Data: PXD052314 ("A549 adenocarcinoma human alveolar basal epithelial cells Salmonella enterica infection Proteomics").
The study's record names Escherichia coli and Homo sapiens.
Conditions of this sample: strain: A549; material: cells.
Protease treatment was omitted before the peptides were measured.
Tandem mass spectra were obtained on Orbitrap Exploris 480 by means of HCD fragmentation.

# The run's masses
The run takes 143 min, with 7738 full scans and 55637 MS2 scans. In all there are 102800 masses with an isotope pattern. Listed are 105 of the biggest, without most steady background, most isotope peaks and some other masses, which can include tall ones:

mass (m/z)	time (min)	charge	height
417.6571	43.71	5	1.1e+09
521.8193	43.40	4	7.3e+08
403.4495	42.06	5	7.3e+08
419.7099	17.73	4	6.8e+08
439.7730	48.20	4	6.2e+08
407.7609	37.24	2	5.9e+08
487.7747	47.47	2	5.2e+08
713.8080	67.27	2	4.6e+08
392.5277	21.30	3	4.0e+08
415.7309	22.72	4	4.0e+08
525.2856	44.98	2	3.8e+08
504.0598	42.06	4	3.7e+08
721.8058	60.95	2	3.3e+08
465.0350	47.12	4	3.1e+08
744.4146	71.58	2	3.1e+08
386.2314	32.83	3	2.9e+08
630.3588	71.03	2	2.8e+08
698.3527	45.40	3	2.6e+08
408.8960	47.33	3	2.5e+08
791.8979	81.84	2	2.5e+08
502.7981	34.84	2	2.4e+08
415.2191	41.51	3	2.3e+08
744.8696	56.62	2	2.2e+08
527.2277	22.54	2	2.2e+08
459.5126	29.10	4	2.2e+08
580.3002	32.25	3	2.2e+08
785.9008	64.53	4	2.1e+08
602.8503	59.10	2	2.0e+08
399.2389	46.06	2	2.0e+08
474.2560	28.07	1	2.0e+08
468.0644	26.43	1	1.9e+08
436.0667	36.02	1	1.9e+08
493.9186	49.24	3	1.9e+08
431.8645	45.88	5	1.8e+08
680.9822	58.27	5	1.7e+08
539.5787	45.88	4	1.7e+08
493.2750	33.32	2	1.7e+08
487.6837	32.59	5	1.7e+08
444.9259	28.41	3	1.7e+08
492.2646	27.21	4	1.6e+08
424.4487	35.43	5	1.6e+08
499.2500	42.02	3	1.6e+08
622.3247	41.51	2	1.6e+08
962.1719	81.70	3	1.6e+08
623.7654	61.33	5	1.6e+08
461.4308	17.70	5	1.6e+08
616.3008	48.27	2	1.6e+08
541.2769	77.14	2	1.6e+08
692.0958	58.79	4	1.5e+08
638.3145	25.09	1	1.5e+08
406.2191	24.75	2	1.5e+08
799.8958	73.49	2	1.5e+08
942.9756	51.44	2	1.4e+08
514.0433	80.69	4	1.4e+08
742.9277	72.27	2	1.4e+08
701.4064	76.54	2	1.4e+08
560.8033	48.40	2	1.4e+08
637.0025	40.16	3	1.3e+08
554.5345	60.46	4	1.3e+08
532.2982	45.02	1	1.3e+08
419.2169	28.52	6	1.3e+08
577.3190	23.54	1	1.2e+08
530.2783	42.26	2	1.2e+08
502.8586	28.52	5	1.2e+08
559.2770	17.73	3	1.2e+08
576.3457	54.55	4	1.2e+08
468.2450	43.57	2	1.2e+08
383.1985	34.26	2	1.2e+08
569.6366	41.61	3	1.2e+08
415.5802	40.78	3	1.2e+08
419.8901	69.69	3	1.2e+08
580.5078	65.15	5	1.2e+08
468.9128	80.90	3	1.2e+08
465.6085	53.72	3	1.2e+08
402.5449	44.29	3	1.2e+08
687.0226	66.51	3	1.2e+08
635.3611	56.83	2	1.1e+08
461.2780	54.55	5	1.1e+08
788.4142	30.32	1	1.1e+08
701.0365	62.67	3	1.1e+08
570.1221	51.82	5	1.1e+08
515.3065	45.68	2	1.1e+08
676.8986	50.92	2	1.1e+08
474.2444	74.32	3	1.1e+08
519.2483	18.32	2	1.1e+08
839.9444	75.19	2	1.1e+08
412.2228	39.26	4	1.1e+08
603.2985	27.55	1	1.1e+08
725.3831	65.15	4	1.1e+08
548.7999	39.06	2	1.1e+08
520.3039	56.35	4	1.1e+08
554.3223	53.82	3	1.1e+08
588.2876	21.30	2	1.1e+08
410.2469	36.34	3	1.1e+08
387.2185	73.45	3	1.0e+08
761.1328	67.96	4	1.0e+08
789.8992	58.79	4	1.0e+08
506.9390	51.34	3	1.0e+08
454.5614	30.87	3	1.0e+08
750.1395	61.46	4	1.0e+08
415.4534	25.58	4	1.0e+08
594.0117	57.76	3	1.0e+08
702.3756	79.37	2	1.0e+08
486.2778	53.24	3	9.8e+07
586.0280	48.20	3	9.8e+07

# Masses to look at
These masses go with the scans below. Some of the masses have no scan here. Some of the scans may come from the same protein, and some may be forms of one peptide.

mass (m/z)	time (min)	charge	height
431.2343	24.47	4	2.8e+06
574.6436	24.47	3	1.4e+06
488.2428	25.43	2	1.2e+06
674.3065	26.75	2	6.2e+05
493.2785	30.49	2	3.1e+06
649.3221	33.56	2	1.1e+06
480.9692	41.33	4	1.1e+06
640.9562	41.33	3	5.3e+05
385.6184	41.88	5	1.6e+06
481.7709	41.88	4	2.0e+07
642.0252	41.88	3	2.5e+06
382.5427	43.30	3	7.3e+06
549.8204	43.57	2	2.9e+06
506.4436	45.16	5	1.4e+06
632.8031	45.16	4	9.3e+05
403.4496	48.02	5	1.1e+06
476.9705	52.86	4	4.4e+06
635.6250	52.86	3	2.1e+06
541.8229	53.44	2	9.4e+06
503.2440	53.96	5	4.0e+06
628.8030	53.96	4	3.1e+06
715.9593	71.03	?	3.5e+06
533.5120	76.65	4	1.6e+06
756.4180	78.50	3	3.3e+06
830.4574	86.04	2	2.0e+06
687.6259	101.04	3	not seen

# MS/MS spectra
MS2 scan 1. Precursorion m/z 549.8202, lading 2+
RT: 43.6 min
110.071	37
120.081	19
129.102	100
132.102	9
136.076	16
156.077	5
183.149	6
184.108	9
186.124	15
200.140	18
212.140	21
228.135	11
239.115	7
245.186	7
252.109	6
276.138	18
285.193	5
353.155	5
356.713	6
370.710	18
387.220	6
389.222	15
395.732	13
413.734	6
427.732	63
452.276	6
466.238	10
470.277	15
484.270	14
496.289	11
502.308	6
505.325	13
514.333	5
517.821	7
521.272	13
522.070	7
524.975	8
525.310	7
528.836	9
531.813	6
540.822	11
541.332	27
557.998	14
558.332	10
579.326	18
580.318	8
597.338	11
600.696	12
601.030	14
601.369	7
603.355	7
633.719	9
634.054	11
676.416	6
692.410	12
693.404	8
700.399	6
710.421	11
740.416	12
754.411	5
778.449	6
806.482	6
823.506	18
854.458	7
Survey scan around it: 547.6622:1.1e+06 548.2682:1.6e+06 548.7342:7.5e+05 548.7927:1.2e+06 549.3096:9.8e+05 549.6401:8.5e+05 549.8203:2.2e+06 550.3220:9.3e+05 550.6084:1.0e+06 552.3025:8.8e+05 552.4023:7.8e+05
Ranked matches:
1) M[Oxidation]KLLTHNLL | secure, 99%
Protein: Multifunctional methyltransferase subunit TRM112-like protein (TRMT112, Q9UI30)
Peak identities: [(132.102, "y1"), (245.186, "y2"), (496.289, "y4"), (597.338, "y5"), (710.421, "y6"), (823.506, "y7"), (276.138, "b2"), (389.222, "b3"), (502.308, "b4"), (603.355, "b5"), (740.416, "b6"), (370.710, "b6++"), (854.458, "b7"), (427.732, "b7++"), (484.270, "b8++"), (579.326, "y5-H2O"), (692.410, "y6-H2O"), (806.482, "y7-NH3"), (212.140, "b2-CH4SO"), (676.416, "b6-CH4SO"), (517.821, "p-CH4SO++"), (540.822, "p-H2O++"), (353.155, "internal-THN"), (466.238, "internal-LTHN"), (110.071, "H immonium")]

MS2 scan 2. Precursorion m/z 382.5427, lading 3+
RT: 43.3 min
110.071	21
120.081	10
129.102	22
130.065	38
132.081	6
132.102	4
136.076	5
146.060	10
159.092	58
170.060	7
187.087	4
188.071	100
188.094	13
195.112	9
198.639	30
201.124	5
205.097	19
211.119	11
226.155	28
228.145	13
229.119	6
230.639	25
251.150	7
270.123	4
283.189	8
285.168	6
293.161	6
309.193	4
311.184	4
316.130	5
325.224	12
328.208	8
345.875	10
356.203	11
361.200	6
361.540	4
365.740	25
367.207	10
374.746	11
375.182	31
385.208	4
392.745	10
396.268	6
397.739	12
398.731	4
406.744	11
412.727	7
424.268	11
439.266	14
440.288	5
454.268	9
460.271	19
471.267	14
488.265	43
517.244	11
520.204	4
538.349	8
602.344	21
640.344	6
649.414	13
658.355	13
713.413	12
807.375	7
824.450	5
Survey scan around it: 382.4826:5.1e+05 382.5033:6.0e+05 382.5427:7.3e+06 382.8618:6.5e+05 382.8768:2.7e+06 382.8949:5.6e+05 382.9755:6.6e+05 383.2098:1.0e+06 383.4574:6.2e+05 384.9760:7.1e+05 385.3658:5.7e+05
Ranked matches:
1) ARM[Oxidation]IPKVEW | secure, 99%
Protein: Multifunctional methyltransferase subunit TRM112-like protein (TRMT112, Q9UI30)
Peak identities: [(205.097, "y1"), (658.355, "y5"), (228.145, "b2"), (375.182, "b3"), (188.094, "b3++"), (488.265, "b4"), (293.161, "b5++"), (713.413, "b6"), (406.744, "b7++"), (471.267, "b8++"), (187.087, "y1-H2O"), (316.130, "y2-H2O"), (640.344, "y5-H2O"), (211.119, "b2-NH3"), (311.184, "b3-CH4SO"), (424.268, "b4-CH4SO"), (649.414, "b6-CH4SO"), (397.739, "b7-H2O++"), (460.271, "a4"), (325.224, "internal-PKV"), (454.268, "internal-PKVE"), (159.092, "W immonium")]

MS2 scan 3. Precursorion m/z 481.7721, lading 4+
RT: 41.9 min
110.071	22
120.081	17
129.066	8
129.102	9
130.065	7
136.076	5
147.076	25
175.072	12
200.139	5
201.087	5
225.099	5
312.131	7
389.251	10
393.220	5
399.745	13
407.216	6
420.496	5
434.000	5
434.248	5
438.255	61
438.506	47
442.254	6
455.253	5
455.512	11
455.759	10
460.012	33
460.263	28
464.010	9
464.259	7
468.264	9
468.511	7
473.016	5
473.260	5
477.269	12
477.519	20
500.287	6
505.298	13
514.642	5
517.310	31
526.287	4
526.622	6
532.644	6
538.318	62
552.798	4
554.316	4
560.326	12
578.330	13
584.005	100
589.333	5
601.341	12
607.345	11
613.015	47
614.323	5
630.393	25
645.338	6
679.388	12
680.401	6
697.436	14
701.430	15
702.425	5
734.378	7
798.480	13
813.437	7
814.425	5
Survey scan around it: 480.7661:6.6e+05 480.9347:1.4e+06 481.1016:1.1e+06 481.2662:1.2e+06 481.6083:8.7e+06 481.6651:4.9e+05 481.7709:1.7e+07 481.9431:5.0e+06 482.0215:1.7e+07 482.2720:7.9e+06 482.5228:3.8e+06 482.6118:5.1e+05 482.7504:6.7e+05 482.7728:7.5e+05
Ranked matches:
1) SSHVRGVGSRGFPLRLQA | probable, 90%
Protein: Multifunctional methyltransferase subunit TRM112-like protein (TRMT112, Q9UI30)
Peak identities: [(697.436, "y6"), (601.341, "y11++"), (679.388, "y13++"), (505.298, "y14+++"), (538.318, "y15+++"), (584.005, "y16+++"), (438.255, "y16++++"), (613.015, "y17+++"), (460.012, "y17++++"), (175.072, "b2"), (312.131, "b3"), (614.323, "b12++"), (201.087, "y2-NH3"), (147.076, "a2"), (477.269, "p-H2O++++"), (477.519, "p-NH3++++"), (225.099, "internal-SH"), (110.071, "H immonium"), (120.081, "F immonium"), (438.506, "y16++++ isotope"), (460.263, "y17++++ isotope")]
Looks chimeric with: KDKWSPALQIRT, 3+, precursor 481.61. Ions: y3 389.251, y4 517.310, y5 630.393, b5 645.338, y6 701.430, y7 798.480

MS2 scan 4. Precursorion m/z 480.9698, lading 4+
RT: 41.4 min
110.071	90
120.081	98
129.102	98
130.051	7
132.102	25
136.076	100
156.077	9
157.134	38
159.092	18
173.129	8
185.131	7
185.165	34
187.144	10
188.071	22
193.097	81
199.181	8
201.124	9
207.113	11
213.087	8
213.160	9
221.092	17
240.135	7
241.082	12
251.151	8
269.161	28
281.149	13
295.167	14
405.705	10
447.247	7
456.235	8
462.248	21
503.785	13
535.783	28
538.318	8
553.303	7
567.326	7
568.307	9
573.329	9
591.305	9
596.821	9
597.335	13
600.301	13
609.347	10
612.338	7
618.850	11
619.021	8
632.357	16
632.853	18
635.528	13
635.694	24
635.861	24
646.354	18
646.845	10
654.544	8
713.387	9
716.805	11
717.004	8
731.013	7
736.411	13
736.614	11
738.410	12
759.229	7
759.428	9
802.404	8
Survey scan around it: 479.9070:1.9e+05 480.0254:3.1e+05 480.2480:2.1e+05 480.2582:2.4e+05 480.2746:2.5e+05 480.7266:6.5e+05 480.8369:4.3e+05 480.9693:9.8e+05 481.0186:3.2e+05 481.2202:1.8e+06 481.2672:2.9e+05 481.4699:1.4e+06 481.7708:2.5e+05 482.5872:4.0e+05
Ranked matches:
1) GYEENEEFLRTM[Oxidation]HHL | secure, 99%
Protein: Multifunctional methyltransferase subunit TRM112-like protein (TRMT112, Q9UI30)
Peak identities: [(132.102, "y1"), (269.161, "y2"), (136.076, "y3+++"), (405.705, "y6++"), (462.248, "y7++"), (535.783, "y8++"), (600.301, "y9++"), (221.092, "b2"), (251.151, "y2-H2O"), (503.785, "y8-CH4SO++"), (568.307, "y9-CH4SO++"), (193.097, "a2"), (110.071, "H immonium"), (120.081, "F immonium")]

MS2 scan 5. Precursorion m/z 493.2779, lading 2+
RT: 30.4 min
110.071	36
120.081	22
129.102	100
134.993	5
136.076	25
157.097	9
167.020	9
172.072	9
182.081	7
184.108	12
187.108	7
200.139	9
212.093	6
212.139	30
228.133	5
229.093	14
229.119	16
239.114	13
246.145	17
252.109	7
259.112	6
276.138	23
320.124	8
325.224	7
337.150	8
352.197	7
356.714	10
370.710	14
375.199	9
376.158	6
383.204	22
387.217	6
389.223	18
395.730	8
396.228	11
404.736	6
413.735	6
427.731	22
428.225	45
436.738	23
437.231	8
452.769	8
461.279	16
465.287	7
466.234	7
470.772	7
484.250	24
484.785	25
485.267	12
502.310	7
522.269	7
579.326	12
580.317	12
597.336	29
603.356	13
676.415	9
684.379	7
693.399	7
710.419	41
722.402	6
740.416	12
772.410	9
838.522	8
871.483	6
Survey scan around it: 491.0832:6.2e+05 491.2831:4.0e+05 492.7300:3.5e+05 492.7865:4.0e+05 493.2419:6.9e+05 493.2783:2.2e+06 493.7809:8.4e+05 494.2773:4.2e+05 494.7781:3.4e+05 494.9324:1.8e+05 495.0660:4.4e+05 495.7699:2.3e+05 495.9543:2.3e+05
Relative to scan 1, the neutral mass is about 113.08 Da lighter. The peaks in common include scan 1's b2, b3, b4, b5, b6, b6++ and b7++. Moved by the same mass: scan 1's y4 to 383.204 (y3 here), y5 to 484.250 (y4 here), y6 to 597.336 (y5 here), y7 to 710.419 (y6 here).
Ranked matches:
1) M[Oxidation]KLLTHNL | secure, 99%
Protein: Multifunctional methyltransferase subunit TRM112-like protein (TRMT112, Q9UI30)
Peak identities: [(246.145, "y2"), (383.204, "y3"), (484.250, "y4"), (597.336, "y5"), (710.419, "y6"), (838.522, "y7"), (276.138, "b2"), (389.223, "b3"), (502.310, "b4"), (603.356, "b5"), (740.416, "b6"), (370.710, "b6++"), (427.731, "b7++"), (228.133, "y2-H2O"), (229.119, "y2-NH3"), (579.326, "y5-H2O"), (693.399, "y6-NH3"), (212.139, "b2-CH4SO"), (259.112, "b2-NH3"), (325.224, "b3-CH4SO"), (676.415, "b6-CH4SO"), (722.402, "b6-H2O"), (461.279, "p-CH4SO++"), (352.197, "internal-LTH"), (110.071, "H immonium")]

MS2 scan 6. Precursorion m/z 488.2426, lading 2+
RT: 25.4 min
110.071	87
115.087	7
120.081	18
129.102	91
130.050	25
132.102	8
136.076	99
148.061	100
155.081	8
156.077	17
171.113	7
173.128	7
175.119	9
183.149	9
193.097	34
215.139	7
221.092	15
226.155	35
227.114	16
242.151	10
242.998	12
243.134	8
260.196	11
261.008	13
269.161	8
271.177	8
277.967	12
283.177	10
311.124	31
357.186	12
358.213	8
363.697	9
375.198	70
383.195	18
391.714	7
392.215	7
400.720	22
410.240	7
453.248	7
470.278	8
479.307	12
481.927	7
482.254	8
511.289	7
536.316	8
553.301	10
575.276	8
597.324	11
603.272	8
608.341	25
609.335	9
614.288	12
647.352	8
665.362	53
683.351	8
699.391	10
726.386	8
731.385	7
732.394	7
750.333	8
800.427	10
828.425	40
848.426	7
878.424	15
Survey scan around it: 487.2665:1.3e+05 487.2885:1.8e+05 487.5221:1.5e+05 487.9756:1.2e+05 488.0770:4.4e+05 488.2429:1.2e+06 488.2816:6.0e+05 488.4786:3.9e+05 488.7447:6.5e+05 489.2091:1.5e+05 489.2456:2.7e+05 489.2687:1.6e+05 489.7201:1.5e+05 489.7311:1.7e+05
Ranked matches:
1) PKGPVEGYE | secure, 99%
Protein: Multifunctional methyltransferase subunit TRM112-like protein (TRMT112, Q9UI30)
Peak identities: [(148.061, "y1"), (311.124, "y2"), (750.333, "y7"), (878.424, "y8"), (226.155, "b2"), (283.177, "b3"), (608.341, "b6"), (665.362, "b7"), (828.425, "b8"), (130.050, "y1-H2O"), (647.352, "b7-H2O"), (800.427, "a8"), (383.195, "internal-GPVE"), (136.076, "Y immonium")]

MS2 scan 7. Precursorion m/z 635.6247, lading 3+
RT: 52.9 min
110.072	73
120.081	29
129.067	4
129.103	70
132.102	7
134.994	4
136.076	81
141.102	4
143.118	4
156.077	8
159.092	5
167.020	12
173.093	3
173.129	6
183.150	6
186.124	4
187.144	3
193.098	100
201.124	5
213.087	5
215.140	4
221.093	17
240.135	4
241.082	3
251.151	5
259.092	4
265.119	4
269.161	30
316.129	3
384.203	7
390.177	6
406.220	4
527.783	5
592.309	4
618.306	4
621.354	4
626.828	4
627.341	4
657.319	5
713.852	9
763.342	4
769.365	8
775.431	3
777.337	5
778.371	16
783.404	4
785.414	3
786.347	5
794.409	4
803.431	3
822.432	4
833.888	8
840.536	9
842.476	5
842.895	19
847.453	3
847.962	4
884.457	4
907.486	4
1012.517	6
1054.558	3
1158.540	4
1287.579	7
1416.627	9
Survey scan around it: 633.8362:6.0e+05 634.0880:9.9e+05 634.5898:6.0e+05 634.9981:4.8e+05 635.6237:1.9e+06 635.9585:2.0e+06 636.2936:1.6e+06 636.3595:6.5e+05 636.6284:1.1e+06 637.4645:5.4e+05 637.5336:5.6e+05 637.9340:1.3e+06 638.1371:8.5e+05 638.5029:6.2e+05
Relative to scan 4, the neutral mass is about 16.00 Da lighter. Shared peaks include that scan's b2, y1 and y2. Moved by the same mass, divided by the ion's charge: scan 4's y8++ to 527.783, y9++ to 592.309.
Ranked matches:
1) GYEENEEFLRTMHHL | secure, 99%
Protein: Multifunctional methyltransferase subunit TRM112-like protein (TRMT112, Q9UI30)
Peak identities: [(132.102, "y1"), (269.161, "y2"), (406.220, "y3"), (794.409, "y6"), (907.486, "y7"), (1054.558, "y8"), (527.783, "y8++"), (592.309, "y9++"), (713.852, "y11++"), (778.371, "y12++"), (842.895, "y13++"), (221.093, "b2"), (251.151, "y2-H2O"), (769.365, "y12-H2O++"), (833.888, "y13-H2O++"), (193.098, "a2"), (241.082, "internal-EE-H2O"), (259.092, "internal-EE"), (110.072, "H immonium"), (120.081, "F immonium"), (136.076, "Y immonium")]

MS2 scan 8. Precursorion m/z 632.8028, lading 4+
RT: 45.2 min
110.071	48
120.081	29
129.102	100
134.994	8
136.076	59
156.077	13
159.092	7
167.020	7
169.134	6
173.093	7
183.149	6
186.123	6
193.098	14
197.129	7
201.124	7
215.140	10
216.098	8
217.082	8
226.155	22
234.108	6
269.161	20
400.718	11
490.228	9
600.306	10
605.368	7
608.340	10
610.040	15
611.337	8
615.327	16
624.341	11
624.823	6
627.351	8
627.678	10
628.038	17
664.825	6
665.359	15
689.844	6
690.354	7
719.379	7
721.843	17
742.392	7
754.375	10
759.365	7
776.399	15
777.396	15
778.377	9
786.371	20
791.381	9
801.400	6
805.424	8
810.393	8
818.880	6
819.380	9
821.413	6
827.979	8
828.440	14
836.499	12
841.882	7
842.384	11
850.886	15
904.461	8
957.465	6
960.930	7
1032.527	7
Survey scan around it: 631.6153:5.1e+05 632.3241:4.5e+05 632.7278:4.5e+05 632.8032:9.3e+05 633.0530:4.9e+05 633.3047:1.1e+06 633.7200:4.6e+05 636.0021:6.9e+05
Relative to scan 4, the neutral mass is about 607.33 Da heavier. Shared peaks include that scan's y2, y3+++ and y9++.
Ranked matches:
1) PKGPVEGYEENEEFLRTM[Oxidation]HHL | secure, 99%
Protein: Multifunctional methyltransferase subunit TRM112-like protein (TRMT112, Q9UI30)
Peak identities: [(269.161, "y2"), (136.076, "y3+++"), (810.393, "y6"), (600.306, "y9++"), (664.825, "y10++"), (721.843, "y11++"), (786.371, "y12++"), (850.886, "y13++"), (960.930, "y15++"), (226.155, "b2"), (608.340, "b6"), (665.359, "b7"), (957.465, "b9"), (689.844, "y11-CH4SO++"), (841.882, "y13-H2O++"), (842.384, "y13-NH3++"), (110.071, "H immonium"), (120.081, "F immonium")]

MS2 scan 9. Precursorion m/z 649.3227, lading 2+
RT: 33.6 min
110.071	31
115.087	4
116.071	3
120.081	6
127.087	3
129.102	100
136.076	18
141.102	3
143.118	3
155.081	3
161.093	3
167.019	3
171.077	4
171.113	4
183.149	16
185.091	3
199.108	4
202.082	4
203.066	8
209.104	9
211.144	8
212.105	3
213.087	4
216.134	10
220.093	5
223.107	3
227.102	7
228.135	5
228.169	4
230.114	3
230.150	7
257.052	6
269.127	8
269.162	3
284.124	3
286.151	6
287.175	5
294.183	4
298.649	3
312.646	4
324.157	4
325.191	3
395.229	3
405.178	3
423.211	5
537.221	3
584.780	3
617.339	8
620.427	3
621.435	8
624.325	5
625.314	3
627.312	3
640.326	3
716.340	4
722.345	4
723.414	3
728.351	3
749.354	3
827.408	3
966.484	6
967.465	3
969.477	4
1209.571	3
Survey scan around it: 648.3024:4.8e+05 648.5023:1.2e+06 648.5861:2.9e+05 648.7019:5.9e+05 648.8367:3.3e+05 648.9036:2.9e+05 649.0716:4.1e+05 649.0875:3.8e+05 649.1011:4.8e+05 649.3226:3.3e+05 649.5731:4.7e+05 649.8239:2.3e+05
Ranked matches: no peptide assigned

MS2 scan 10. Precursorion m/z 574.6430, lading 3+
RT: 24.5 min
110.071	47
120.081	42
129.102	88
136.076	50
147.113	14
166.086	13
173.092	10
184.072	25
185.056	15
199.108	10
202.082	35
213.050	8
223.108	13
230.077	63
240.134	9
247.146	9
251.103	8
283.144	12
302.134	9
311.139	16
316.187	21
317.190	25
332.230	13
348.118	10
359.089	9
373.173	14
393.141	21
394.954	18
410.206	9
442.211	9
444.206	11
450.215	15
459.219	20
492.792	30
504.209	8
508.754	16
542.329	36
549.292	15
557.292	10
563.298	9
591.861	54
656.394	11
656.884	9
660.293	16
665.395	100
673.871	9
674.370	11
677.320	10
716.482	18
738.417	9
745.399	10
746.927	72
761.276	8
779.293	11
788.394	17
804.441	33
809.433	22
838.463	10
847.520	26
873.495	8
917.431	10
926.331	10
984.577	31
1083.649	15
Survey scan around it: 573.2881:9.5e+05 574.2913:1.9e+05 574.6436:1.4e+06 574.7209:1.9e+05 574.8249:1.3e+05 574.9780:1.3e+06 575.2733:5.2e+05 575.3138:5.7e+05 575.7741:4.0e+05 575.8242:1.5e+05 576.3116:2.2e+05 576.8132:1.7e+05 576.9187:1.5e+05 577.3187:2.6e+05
Ranked matches:
1) NDYFVVHMKQKGKK | secure, 99%
Protein: Protein S100-A10 (S100A10, P60903)
Peak identities: [(147.113, "y1"), (332.230, "y3"), (716.482, "y6"), (847.520, "y7"), (984.577, "y8"), (492.792, "y8++"), (1083.649, "y9"), (542.329, "y9++"), (591.861, "y10++"), (665.395, "y11++"), (746.927, "y12++"), (804.441, "y13++"), (230.077, "b2"), (393.141, "b3"), (129.102, "y1-H2O"), (656.884, "y11-NH3++"), (738.417, "y12-NH3++"), (213.050, "b2-NH3"), (202.082, "a2"), (247.146, "internal-FV"), (283.144, "internal-YF-CO"), (311.139, "internal-YF"), (410.206, "internal-YFV"), (110.071, "H immonium"), (120.081, "F immonium"), (136.076, "Y immonium")]

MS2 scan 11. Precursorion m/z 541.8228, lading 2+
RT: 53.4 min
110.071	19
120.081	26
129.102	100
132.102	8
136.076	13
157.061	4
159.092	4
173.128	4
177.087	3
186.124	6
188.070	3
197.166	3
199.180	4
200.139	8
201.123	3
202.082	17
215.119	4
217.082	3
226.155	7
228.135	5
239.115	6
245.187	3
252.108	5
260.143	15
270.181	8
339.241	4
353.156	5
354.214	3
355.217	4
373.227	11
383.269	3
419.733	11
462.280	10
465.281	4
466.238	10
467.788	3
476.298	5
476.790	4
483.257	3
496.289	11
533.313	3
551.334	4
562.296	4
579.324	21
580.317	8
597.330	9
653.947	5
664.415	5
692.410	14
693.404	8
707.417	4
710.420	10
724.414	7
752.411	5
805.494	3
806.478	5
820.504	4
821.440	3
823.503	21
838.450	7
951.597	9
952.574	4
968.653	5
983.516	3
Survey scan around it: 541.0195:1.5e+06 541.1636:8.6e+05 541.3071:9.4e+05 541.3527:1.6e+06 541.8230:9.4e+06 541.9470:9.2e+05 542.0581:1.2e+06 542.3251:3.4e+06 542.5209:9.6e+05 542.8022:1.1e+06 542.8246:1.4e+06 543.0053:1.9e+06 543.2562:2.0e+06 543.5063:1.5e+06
Relative to scan 1, the neutral mass is about 15.99 Da lighter. Shared peaks include scan 1's y1, y2, y4, y5, y6 and y7. Moved by the same mass, divided by the ion's charge: scan 1's b2 to 260.143, b3 to 373.227, b6 to 724.414, b7 to 838.450, b7++ to 419.733.
Ranked matches:
1) MKLLTHNLL | secure, 99%
Protein: Multifunctional methyltransferase subunit TRM112-like protein (TRMT112, Q9UI30)
Peak identities: [(132.102, "y1"), (245.187, "y2"), (496.289, "y4"), (597.330, "y5"), (710.420, "y6"), (823.503, "y7"), (951.597, "y8"), (476.298, "y8++"), (260.143, "b2"), (373.227, "b3"), (724.414, "b6"), (838.450, "b7"), (419.733, "b7++"), (579.324, "y5-H2O"), (580.317, "y5-NH3"), (692.410, "y6-H2O"), (805.494, "y7-H2O"), (806.478, "y7-NH3"), (467.788, "y8-NH3++"), (355.217, "b3-H2O"), (821.440, "b7-NH3"), (533.313, "p-NH3++"), (353.156, "internal-THN"), (465.281, "internal-LLTH"), (466.238, "internal-LTHN"), (110.071, "H immonium")]

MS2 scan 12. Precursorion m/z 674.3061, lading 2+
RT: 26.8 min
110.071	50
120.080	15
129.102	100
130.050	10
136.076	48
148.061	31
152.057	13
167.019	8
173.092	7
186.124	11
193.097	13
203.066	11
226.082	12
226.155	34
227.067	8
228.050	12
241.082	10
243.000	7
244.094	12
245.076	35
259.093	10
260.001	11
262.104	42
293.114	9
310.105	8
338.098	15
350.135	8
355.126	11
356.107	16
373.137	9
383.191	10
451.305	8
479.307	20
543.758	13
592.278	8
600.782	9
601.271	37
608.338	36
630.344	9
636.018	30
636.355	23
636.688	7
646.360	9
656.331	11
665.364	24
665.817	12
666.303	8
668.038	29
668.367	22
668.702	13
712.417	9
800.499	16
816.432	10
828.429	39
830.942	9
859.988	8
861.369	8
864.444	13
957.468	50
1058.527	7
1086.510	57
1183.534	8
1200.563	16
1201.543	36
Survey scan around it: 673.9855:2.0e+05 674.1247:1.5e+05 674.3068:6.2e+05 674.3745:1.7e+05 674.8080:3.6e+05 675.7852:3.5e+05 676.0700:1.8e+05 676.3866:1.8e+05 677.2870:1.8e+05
Against scan 6, the neutral mass is about 372.13 Da heavier. Shared peaks include scan 6's b2, b6, b7, b8 and y1.
Ranked matches:
1) PKGPVEGYEENE | secure, 99%
Protein: Multifunctional methyltransferase subunit TRM112-like protein (TRMT112, Q9UI30)
Peak identities: [(148.061, "y1"), (262.104, "y2"), (226.155, "b2"), (608.338, "b6"), (665.364, "b7"), (828.429, "b8"), (957.468, "b9"), (1086.510, "b10"), (543.758, "b10++"), (1200.563, "b11"), (600.782, "b11++"), (130.050, "y1-H2O"), (244.094, "y2-H2O"), (245.076, "y2-NH3"), (373.137, "y3-H2O"), (1183.534, "b11-NH3"), (186.124, "internal-KG"), (241.082, "internal-EE-H2O"), (259.093, "internal-EE"), (293.114, "internal-YE"), (350.135, "internal-EGY"), (383.191, "internal-GPVE"), (136.076, "Y immonium")]

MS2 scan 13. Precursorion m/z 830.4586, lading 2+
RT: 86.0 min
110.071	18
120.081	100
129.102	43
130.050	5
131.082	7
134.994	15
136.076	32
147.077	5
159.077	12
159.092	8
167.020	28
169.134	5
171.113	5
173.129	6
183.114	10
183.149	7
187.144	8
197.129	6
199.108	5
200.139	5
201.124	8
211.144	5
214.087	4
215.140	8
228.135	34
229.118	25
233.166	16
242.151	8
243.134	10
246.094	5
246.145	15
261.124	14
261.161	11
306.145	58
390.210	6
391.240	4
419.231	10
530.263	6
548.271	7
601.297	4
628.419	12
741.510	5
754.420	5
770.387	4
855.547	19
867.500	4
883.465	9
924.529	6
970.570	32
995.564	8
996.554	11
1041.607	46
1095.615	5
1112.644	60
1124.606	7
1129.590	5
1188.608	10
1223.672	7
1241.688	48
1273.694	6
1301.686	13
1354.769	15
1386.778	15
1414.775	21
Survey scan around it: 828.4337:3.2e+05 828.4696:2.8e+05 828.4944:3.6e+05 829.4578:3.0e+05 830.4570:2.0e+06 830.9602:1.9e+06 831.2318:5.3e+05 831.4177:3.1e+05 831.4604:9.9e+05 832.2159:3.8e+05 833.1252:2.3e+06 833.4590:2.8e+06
Ranked matches:
1) SAFLEAADNLRLIQV | secure, 99%
Protein: Multifunctional methyltransferase subunit TRM112-like protein (TRMT112, Q9UI30)
Peak identities: [(246.145, "y2"), (628.419, "y5"), (855.547, "y7"), (970.570, "y8"), (1041.607, "y9"), (1112.644, "y10"), (1241.688, "y11"), (1354.769, "y12"), (159.077, "b2"), (306.145, "b3"), (419.231, "b4"), (548.271, "b5"), (1188.608, "b11"), (1301.686, "b12"), (1414.775, "b13"), (228.135, "y2-H2O"), (229.118, "y2-NH3"), (1095.615, "y10-NH3"), (1223.672, "y11-H2O"), (530.263, "b5-H2O"), (601.297, "b6-H2O"), (131.082, "a2"), (1273.694, "a12"), (1386.778, "a13"), (215.140, "internal-LE-CO"), (233.166, "internal-FL-CO"), (242.151, "internal-IQ"), (243.134, "internal-LE"), (261.161, "internal-FL"), (120.081, "F immonium")]

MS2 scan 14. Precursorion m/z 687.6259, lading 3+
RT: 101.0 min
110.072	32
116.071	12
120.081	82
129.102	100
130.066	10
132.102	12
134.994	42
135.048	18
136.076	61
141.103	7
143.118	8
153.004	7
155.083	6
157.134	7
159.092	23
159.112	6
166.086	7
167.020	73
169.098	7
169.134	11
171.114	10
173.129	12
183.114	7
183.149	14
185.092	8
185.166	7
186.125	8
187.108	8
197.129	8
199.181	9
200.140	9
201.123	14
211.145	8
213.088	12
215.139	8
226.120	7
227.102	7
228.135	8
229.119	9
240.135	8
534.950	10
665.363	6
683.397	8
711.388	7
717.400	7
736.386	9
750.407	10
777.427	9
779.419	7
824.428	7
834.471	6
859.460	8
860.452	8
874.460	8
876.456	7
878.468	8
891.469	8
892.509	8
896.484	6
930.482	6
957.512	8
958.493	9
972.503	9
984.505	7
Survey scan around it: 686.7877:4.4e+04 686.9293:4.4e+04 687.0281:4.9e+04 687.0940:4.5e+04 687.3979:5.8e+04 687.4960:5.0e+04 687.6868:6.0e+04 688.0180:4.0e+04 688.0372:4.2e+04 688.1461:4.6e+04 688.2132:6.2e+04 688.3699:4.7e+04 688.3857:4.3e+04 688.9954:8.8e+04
Ranked matches: no confident match

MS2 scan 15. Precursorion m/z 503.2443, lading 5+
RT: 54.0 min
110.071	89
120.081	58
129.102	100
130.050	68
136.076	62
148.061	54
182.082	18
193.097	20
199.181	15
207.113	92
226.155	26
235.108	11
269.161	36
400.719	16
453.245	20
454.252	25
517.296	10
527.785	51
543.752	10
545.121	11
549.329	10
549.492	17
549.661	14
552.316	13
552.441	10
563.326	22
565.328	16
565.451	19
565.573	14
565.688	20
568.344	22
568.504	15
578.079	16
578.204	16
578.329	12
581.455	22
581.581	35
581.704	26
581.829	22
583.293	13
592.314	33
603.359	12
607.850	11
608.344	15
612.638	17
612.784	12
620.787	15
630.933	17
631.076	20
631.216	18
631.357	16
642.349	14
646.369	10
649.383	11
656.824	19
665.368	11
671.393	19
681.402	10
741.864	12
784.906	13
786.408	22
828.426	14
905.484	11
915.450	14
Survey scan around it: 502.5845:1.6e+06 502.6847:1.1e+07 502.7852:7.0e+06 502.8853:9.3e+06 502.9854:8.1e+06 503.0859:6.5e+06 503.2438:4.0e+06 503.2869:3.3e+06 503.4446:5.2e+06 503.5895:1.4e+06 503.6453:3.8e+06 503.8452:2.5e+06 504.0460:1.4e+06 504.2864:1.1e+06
Relative to scan 8, this peptide measures about 16.00 Da lighter. The peaks in common include scan 8's b2, b6, b7, y2 and y3+++. Shifted by that mass, divided by the ion's charge: that scan's y9++ to 592.314, y10++ to 656.824.
Ranked matches:
1) PKGPVEGYEENEEFLRTMHHL | secure, 99%
Protein: Multifunctional methyltransferase subunit TRM112-like protein (TRMT112, Q9UI30)
Peak identities: [(269.161, "y2"), (136.076, "y3+++"), (454.252, "y7++"), (527.785, "y8++"), (592.314, "y9++"), (656.824, "y10++"), (226.155, "b2"), (608.344, "b6"), (665.368, "b7"), (828.426, "b8"), (543.752, "b10++"), (583.293, "y9-H2O++"), (110.071, "H immonium"), (120.081, "F immonium")]

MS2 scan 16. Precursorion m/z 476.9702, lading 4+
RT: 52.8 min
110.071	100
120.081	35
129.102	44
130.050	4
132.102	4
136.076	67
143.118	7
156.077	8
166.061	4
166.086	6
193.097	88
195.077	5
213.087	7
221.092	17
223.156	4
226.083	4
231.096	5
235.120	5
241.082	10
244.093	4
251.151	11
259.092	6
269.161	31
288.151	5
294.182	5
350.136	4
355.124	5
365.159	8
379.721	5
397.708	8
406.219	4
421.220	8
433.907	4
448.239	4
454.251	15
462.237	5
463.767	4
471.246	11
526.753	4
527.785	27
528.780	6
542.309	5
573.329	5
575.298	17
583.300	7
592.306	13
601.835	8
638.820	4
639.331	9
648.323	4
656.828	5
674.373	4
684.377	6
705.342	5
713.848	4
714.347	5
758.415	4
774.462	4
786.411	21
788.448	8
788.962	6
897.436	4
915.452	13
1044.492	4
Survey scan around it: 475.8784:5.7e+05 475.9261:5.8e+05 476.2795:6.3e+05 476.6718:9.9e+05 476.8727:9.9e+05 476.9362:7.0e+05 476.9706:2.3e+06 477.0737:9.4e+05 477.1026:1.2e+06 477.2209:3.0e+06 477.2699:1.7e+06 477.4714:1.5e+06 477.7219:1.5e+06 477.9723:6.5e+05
Same neutral mass as scan 7, in a different charge state and at about the same time. Shared peaks include that scan's b2, y1, y2, y3, y8++, y9++ and y11++.
Ranked matches:
1) GYEENEEFLRTMHHL | secure, 99%
Protein: Multifunctional methyltransferase subunit TRM112-like protein (TRMT112, Q9UI30)
Peak identities: [(132.102, "y1"), (269.161, "y2"), (406.219, "y3"), (136.076, "y3+++"), (397.708, "y6++"), (454.251, "y7++"), (527.785, "y8++"), (592.306, "y9++"), (656.828, "y10++"), (713.848, "y11++"), (221.092, "b2"), (350.136, "b3"), (251.151, "y2-H2O"), (583.300, "y9-H2O++"), (705.342, "y11-NH3++"), (193.097, "a2"), (226.083, "internal-EN-H2O"), (231.096, "internal-EE-CO"), (241.082, "internal-EE-H2O"), (244.093, "internal-EN"), (259.092, "internal-EE"), (110.071, "H immonium"), (120.081, "F immonium"), (714.347, "y11++ isotope")]

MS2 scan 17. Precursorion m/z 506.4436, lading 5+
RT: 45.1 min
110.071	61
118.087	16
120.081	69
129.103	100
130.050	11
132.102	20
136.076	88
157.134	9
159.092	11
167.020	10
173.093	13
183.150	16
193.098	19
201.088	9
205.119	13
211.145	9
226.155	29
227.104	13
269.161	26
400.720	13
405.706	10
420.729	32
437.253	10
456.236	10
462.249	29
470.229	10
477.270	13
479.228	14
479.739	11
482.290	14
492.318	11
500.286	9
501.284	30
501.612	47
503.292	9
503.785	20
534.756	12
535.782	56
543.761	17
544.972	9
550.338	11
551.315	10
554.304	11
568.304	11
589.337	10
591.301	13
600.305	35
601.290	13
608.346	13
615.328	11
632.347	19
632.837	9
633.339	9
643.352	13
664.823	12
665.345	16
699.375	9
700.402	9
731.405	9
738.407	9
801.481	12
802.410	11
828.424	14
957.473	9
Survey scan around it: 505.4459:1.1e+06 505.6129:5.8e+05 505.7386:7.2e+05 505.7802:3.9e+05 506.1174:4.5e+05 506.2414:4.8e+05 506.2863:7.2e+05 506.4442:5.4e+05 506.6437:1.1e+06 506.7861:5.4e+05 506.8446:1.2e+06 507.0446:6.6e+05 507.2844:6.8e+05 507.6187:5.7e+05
Same neutral mass as scan 8, at another charge and at about the same time. The peaks in common include that scan's b2, b6, b9, y2, y3+++, y9++ and y10++.
Ranked matches:
1) PKGPVEGYEENEEFLRTM[Oxidation]HHL | secure, 99%
Protein: Multifunctional methyltransferase subunit TRM112-like protein (TRMT112, Q9UI30)
Peak identities: [(132.102, "y1"), (269.161, "y2"), (136.076, "y3+++"), (405.706, "y6++"), (462.249, "y7++"), (535.782, "y8++"), (600.305, "y9++"), (664.823, "y10++"), (226.155, "b2"), (608.346, "b6"), (828.424, "b8"), (957.473, "b9"), (543.761, "b10++"), (503.785, "y8-CH4SO++"), (568.304, "y9-CH4SO++"), (591.301, "y9-H2O++"), (470.229, "b9-H2O++"), (534.756, "b10-H2O++"), (110.071, "H immonium"), (120.081, "F immonium")]

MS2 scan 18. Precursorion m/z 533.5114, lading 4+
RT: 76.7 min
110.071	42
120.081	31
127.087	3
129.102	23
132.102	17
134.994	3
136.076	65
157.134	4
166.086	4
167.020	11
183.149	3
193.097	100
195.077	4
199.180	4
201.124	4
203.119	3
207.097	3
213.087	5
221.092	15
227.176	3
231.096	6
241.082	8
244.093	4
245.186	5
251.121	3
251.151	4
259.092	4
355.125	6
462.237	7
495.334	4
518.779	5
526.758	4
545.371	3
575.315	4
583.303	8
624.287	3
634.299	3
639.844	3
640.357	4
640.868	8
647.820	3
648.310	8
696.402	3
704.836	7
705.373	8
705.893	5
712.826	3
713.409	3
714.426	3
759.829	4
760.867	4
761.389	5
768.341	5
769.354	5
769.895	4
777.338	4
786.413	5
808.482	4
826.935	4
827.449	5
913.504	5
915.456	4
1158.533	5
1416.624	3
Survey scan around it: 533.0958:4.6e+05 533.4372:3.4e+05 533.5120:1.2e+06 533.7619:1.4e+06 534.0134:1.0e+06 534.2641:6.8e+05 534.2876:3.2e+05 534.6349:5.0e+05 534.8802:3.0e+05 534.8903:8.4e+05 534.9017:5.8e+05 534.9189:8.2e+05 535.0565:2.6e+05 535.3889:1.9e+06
Compared with scan 7, the neutral mass is about 226.16 Da heavier. Shared peaks include scan 7's b2 and y1. Moved by the same mass, divided by the ion's charge: that scan's y2 to 495.334 (y4 here), y8++ to 640.868 (y10++ here), y11++ to 826.935 (y13++ here).
Ranked matches:
1) GYEENEEFLRTMHHLLL | probable, 90%
Protein: Multifunctional methyltransferase subunit TRM112-like protein (TRMT112, Q9UI30)
Peak identities: [(132.102, "y1"), (245.186, "y2"), (495.334, "y4"), (640.868, "y10++"), (826.935, "y13++"), (221.092, "b2"), (227.176, "y2-H2O"), (193.097, "a2"), (231.096, "internal-EE-CO"), (241.082, "internal-EE-H2O"), (244.093, "internal-EN"), (251.151, "internal-HL"), (259.092, "internal-EE"), (110.071, "H immonium"), (120.081, "F immonium"), (136.076, "Y immonium")]

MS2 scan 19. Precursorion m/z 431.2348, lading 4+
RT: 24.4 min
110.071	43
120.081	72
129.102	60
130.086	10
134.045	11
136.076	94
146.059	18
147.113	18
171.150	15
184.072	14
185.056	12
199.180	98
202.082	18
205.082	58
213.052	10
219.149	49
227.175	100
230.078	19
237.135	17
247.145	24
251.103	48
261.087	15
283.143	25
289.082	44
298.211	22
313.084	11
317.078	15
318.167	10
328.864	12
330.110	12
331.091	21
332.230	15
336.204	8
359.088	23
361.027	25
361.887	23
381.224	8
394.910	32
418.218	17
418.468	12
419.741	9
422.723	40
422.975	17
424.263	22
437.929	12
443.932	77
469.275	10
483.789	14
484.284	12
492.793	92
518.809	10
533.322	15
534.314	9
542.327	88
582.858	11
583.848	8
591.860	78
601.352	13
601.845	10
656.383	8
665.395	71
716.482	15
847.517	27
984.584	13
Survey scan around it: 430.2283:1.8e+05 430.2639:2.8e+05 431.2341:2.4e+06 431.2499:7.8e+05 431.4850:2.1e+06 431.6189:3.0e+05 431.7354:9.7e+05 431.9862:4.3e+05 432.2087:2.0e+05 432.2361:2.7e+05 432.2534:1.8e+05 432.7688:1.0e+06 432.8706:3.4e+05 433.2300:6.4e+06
The same neutral mass as scan 10, at another charge and at about the same time. Recurring here: that scan's y3, y6, y7, y8, y8++, y9++, y10++ and y11++.
Ranked matches:
1) NDYFVVHMKQKGKK | secure, 99%
Protein: Protein S100-A10 (S100A10, P60903)
Peak identities: [(147.113, "y1"), (332.230, "y3"), (716.482, "y6"), (847.517, "y7"), (424.263, "y7++"), (984.584, "y8"), (492.793, "y8++"), (328.864, "y8+++"), (542.327, "y9++"), (361.887, "y9+++"), (591.860, "y10++"), (394.910, "y10+++"), (665.395, "y11++"), (443.932, "y11+++"), (230.078, "b2"), (129.102, "y1-H2O"), (130.086, "y1-NH3"), (484.284, "y8-NH3++"), (213.052, "b2-NH3"), (202.082, "a2"), (219.149, "internal-FV-CO"), (237.135, "internal-VH"), (247.145, "internal-FV"), (336.204, "internal-VVH"), (110.071, "H immonium"), (120.081, "F immonium"), (136.076, "Y immonium")]

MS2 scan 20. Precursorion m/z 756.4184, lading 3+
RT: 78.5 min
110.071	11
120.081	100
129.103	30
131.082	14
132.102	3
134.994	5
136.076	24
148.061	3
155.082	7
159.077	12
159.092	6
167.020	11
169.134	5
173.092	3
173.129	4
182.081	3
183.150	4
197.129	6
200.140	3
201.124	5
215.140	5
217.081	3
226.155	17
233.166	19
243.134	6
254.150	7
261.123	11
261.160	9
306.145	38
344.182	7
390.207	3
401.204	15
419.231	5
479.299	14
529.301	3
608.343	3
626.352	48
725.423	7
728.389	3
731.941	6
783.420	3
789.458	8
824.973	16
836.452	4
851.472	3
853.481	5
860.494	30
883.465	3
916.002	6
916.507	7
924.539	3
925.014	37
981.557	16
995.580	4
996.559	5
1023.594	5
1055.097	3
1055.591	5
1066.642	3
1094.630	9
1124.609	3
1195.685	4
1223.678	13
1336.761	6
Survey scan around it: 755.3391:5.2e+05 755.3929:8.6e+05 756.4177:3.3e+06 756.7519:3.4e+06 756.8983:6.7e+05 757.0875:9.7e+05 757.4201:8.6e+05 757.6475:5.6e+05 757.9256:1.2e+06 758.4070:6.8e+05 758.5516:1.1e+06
Against scan 13, the neutral mass is about 607.33 Da heavier. Recurring here: that scan's b2, b3 and b4. Moved by the same mass: scan 13's y2 to 853.481 (y8 here).
Ranked matches:
1) SAFLEAADNLRLIQVPKGPVE | secure, 99%
Protein: Multifunctional methyltransferase subunit TRM112-like protein (TRMT112, Q9UI30)
Peak identities: [(148.061, "y1"), (344.182, "y3"), (401.204, "y4"), (529.301, "y5"), (626.352, "y6"), (725.423, "y7"), (853.481, "y8"), (731.941, "y13++"), (789.458, "y14++"), (824.973, "y15++"), (860.494, "y16++"), (925.014, "y17++"), (981.557, "y18++"), (1055.097, "y19++"), (159.077, "b2"), (306.145, "b3"), (419.231, "b4"), (608.343, "y6-H2O"), (836.452, "y8-NH3"), (916.002, "y17-H2O++"), (916.507, "y17-NH3++"), (131.082, "a2"), (155.082, "internal-GP"), (169.134, "internal-VP-CO"), (197.129, "internal-VP"), (215.140, "internal-LE-CO"), (226.155, "internal-PK"), (233.166, "internal-FL-CO"), (243.134, "internal-LE"), (254.150, "internal-GPV"), (261.160, "internal-FL"), (390.207, "internal-FLE"), (479.299, "internal-PKGPV"), (120.081, "F immonium"), (1055.591, "y19++ isotope")]

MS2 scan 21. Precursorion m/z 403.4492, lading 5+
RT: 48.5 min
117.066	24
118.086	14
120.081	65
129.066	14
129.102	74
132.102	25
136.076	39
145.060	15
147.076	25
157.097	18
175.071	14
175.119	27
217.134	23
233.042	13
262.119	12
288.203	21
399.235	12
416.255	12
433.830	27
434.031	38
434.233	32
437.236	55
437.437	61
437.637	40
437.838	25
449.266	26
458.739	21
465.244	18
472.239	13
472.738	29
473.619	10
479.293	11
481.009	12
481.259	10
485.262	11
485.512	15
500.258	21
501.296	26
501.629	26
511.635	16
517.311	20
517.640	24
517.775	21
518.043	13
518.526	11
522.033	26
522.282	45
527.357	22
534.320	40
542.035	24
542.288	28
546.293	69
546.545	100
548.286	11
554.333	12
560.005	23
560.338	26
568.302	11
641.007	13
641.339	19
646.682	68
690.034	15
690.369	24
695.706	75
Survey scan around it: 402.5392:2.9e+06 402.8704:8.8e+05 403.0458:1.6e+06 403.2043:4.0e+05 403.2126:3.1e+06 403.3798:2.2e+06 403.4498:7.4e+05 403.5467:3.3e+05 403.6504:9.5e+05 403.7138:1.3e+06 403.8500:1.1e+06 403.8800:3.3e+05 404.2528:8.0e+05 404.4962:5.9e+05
Ranked matches:
1) KVGANERKRKRRTTISI | uncertain, 60%
Protein: Pituitary-specific positive transcription factor 1 (POU1F1, P28069), if the peptide is right
Peak identities: [(132.102, "y1"), (534.320, "y5"), (479.293, "y8-NH3++")]

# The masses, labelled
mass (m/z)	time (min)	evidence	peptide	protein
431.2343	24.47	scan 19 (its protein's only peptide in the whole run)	NDYFVVHMKQKGKK	S100A10 (rests on one peptide)
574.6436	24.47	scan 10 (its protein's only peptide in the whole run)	NDYFVVHMKQKGKK	S100A10 (rests on one peptide)
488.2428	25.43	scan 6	PKGPVEGYE	TRMT112
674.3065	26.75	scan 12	PKGPVEGYEENE	TRMT112
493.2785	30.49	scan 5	M[Oxidation]KLLTHNL	TRMT112
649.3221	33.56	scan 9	not assigned	-
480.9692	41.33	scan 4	GYEENEEFLRTM[Oxidation]HHL	TRMT112
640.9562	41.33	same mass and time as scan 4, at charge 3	GYEENEEFLRTM[Oxidation]HHL	TRMT112
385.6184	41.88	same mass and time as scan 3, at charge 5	SSHVRGVGSRGFPLRLQA	TRMT112
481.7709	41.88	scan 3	SSHVRGVGSRGFPLRLQA	TRMT112
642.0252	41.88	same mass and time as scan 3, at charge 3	SSHVRGVGSRGFPLRLQA	TRMT112
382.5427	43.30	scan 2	ARM[Oxidation]IPKVEW	TRMT112
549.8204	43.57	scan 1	M[Oxidation]KLLTHNLL	TRMT112
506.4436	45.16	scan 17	PKGPVEGYEENEEFLRTM[Oxidation]HHL	TRMT112
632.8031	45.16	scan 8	PKGPVEGYEENEEFLRTM[Oxidation]HHL	TRMT112
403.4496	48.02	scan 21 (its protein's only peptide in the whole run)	KVGANERKRKRRTTISI (uncertain)	POU1F1, if the peptide is right (rests on one peptide)
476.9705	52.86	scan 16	GYEENEEFLRTMHHL	TRMT112
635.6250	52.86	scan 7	GYEENEEFLRTMHHL	TRMT112
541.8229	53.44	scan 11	MKLLTHNLL	TRMT112
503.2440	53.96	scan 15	PKGPVEGYEENEEFLRTMHHL	TRMT112
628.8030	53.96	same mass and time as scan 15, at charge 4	PKGPVEGYEENEEFLRTMHHL	TRMT112
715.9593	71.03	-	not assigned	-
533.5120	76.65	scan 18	GYEENEEFLRTMHHLLL	TRMT112
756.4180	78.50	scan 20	SAFLEAADNLRLIQVPKGPVE	TRMT112
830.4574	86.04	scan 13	SAFLEAADNLRLIQV	TRMT112
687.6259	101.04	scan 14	not assigned	-

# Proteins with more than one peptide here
- Scans 1, 2, 3, 4, 5, 6, 7, 8, 11, 12, 13, 15, 16, 17, 18 and 20: 11 peptides of Multifunctional methyltransferase subunit TRM112-like protein (TRMT112, Q9UI30). These scans cover residues 1-27 and 43-89 of its 125 residues.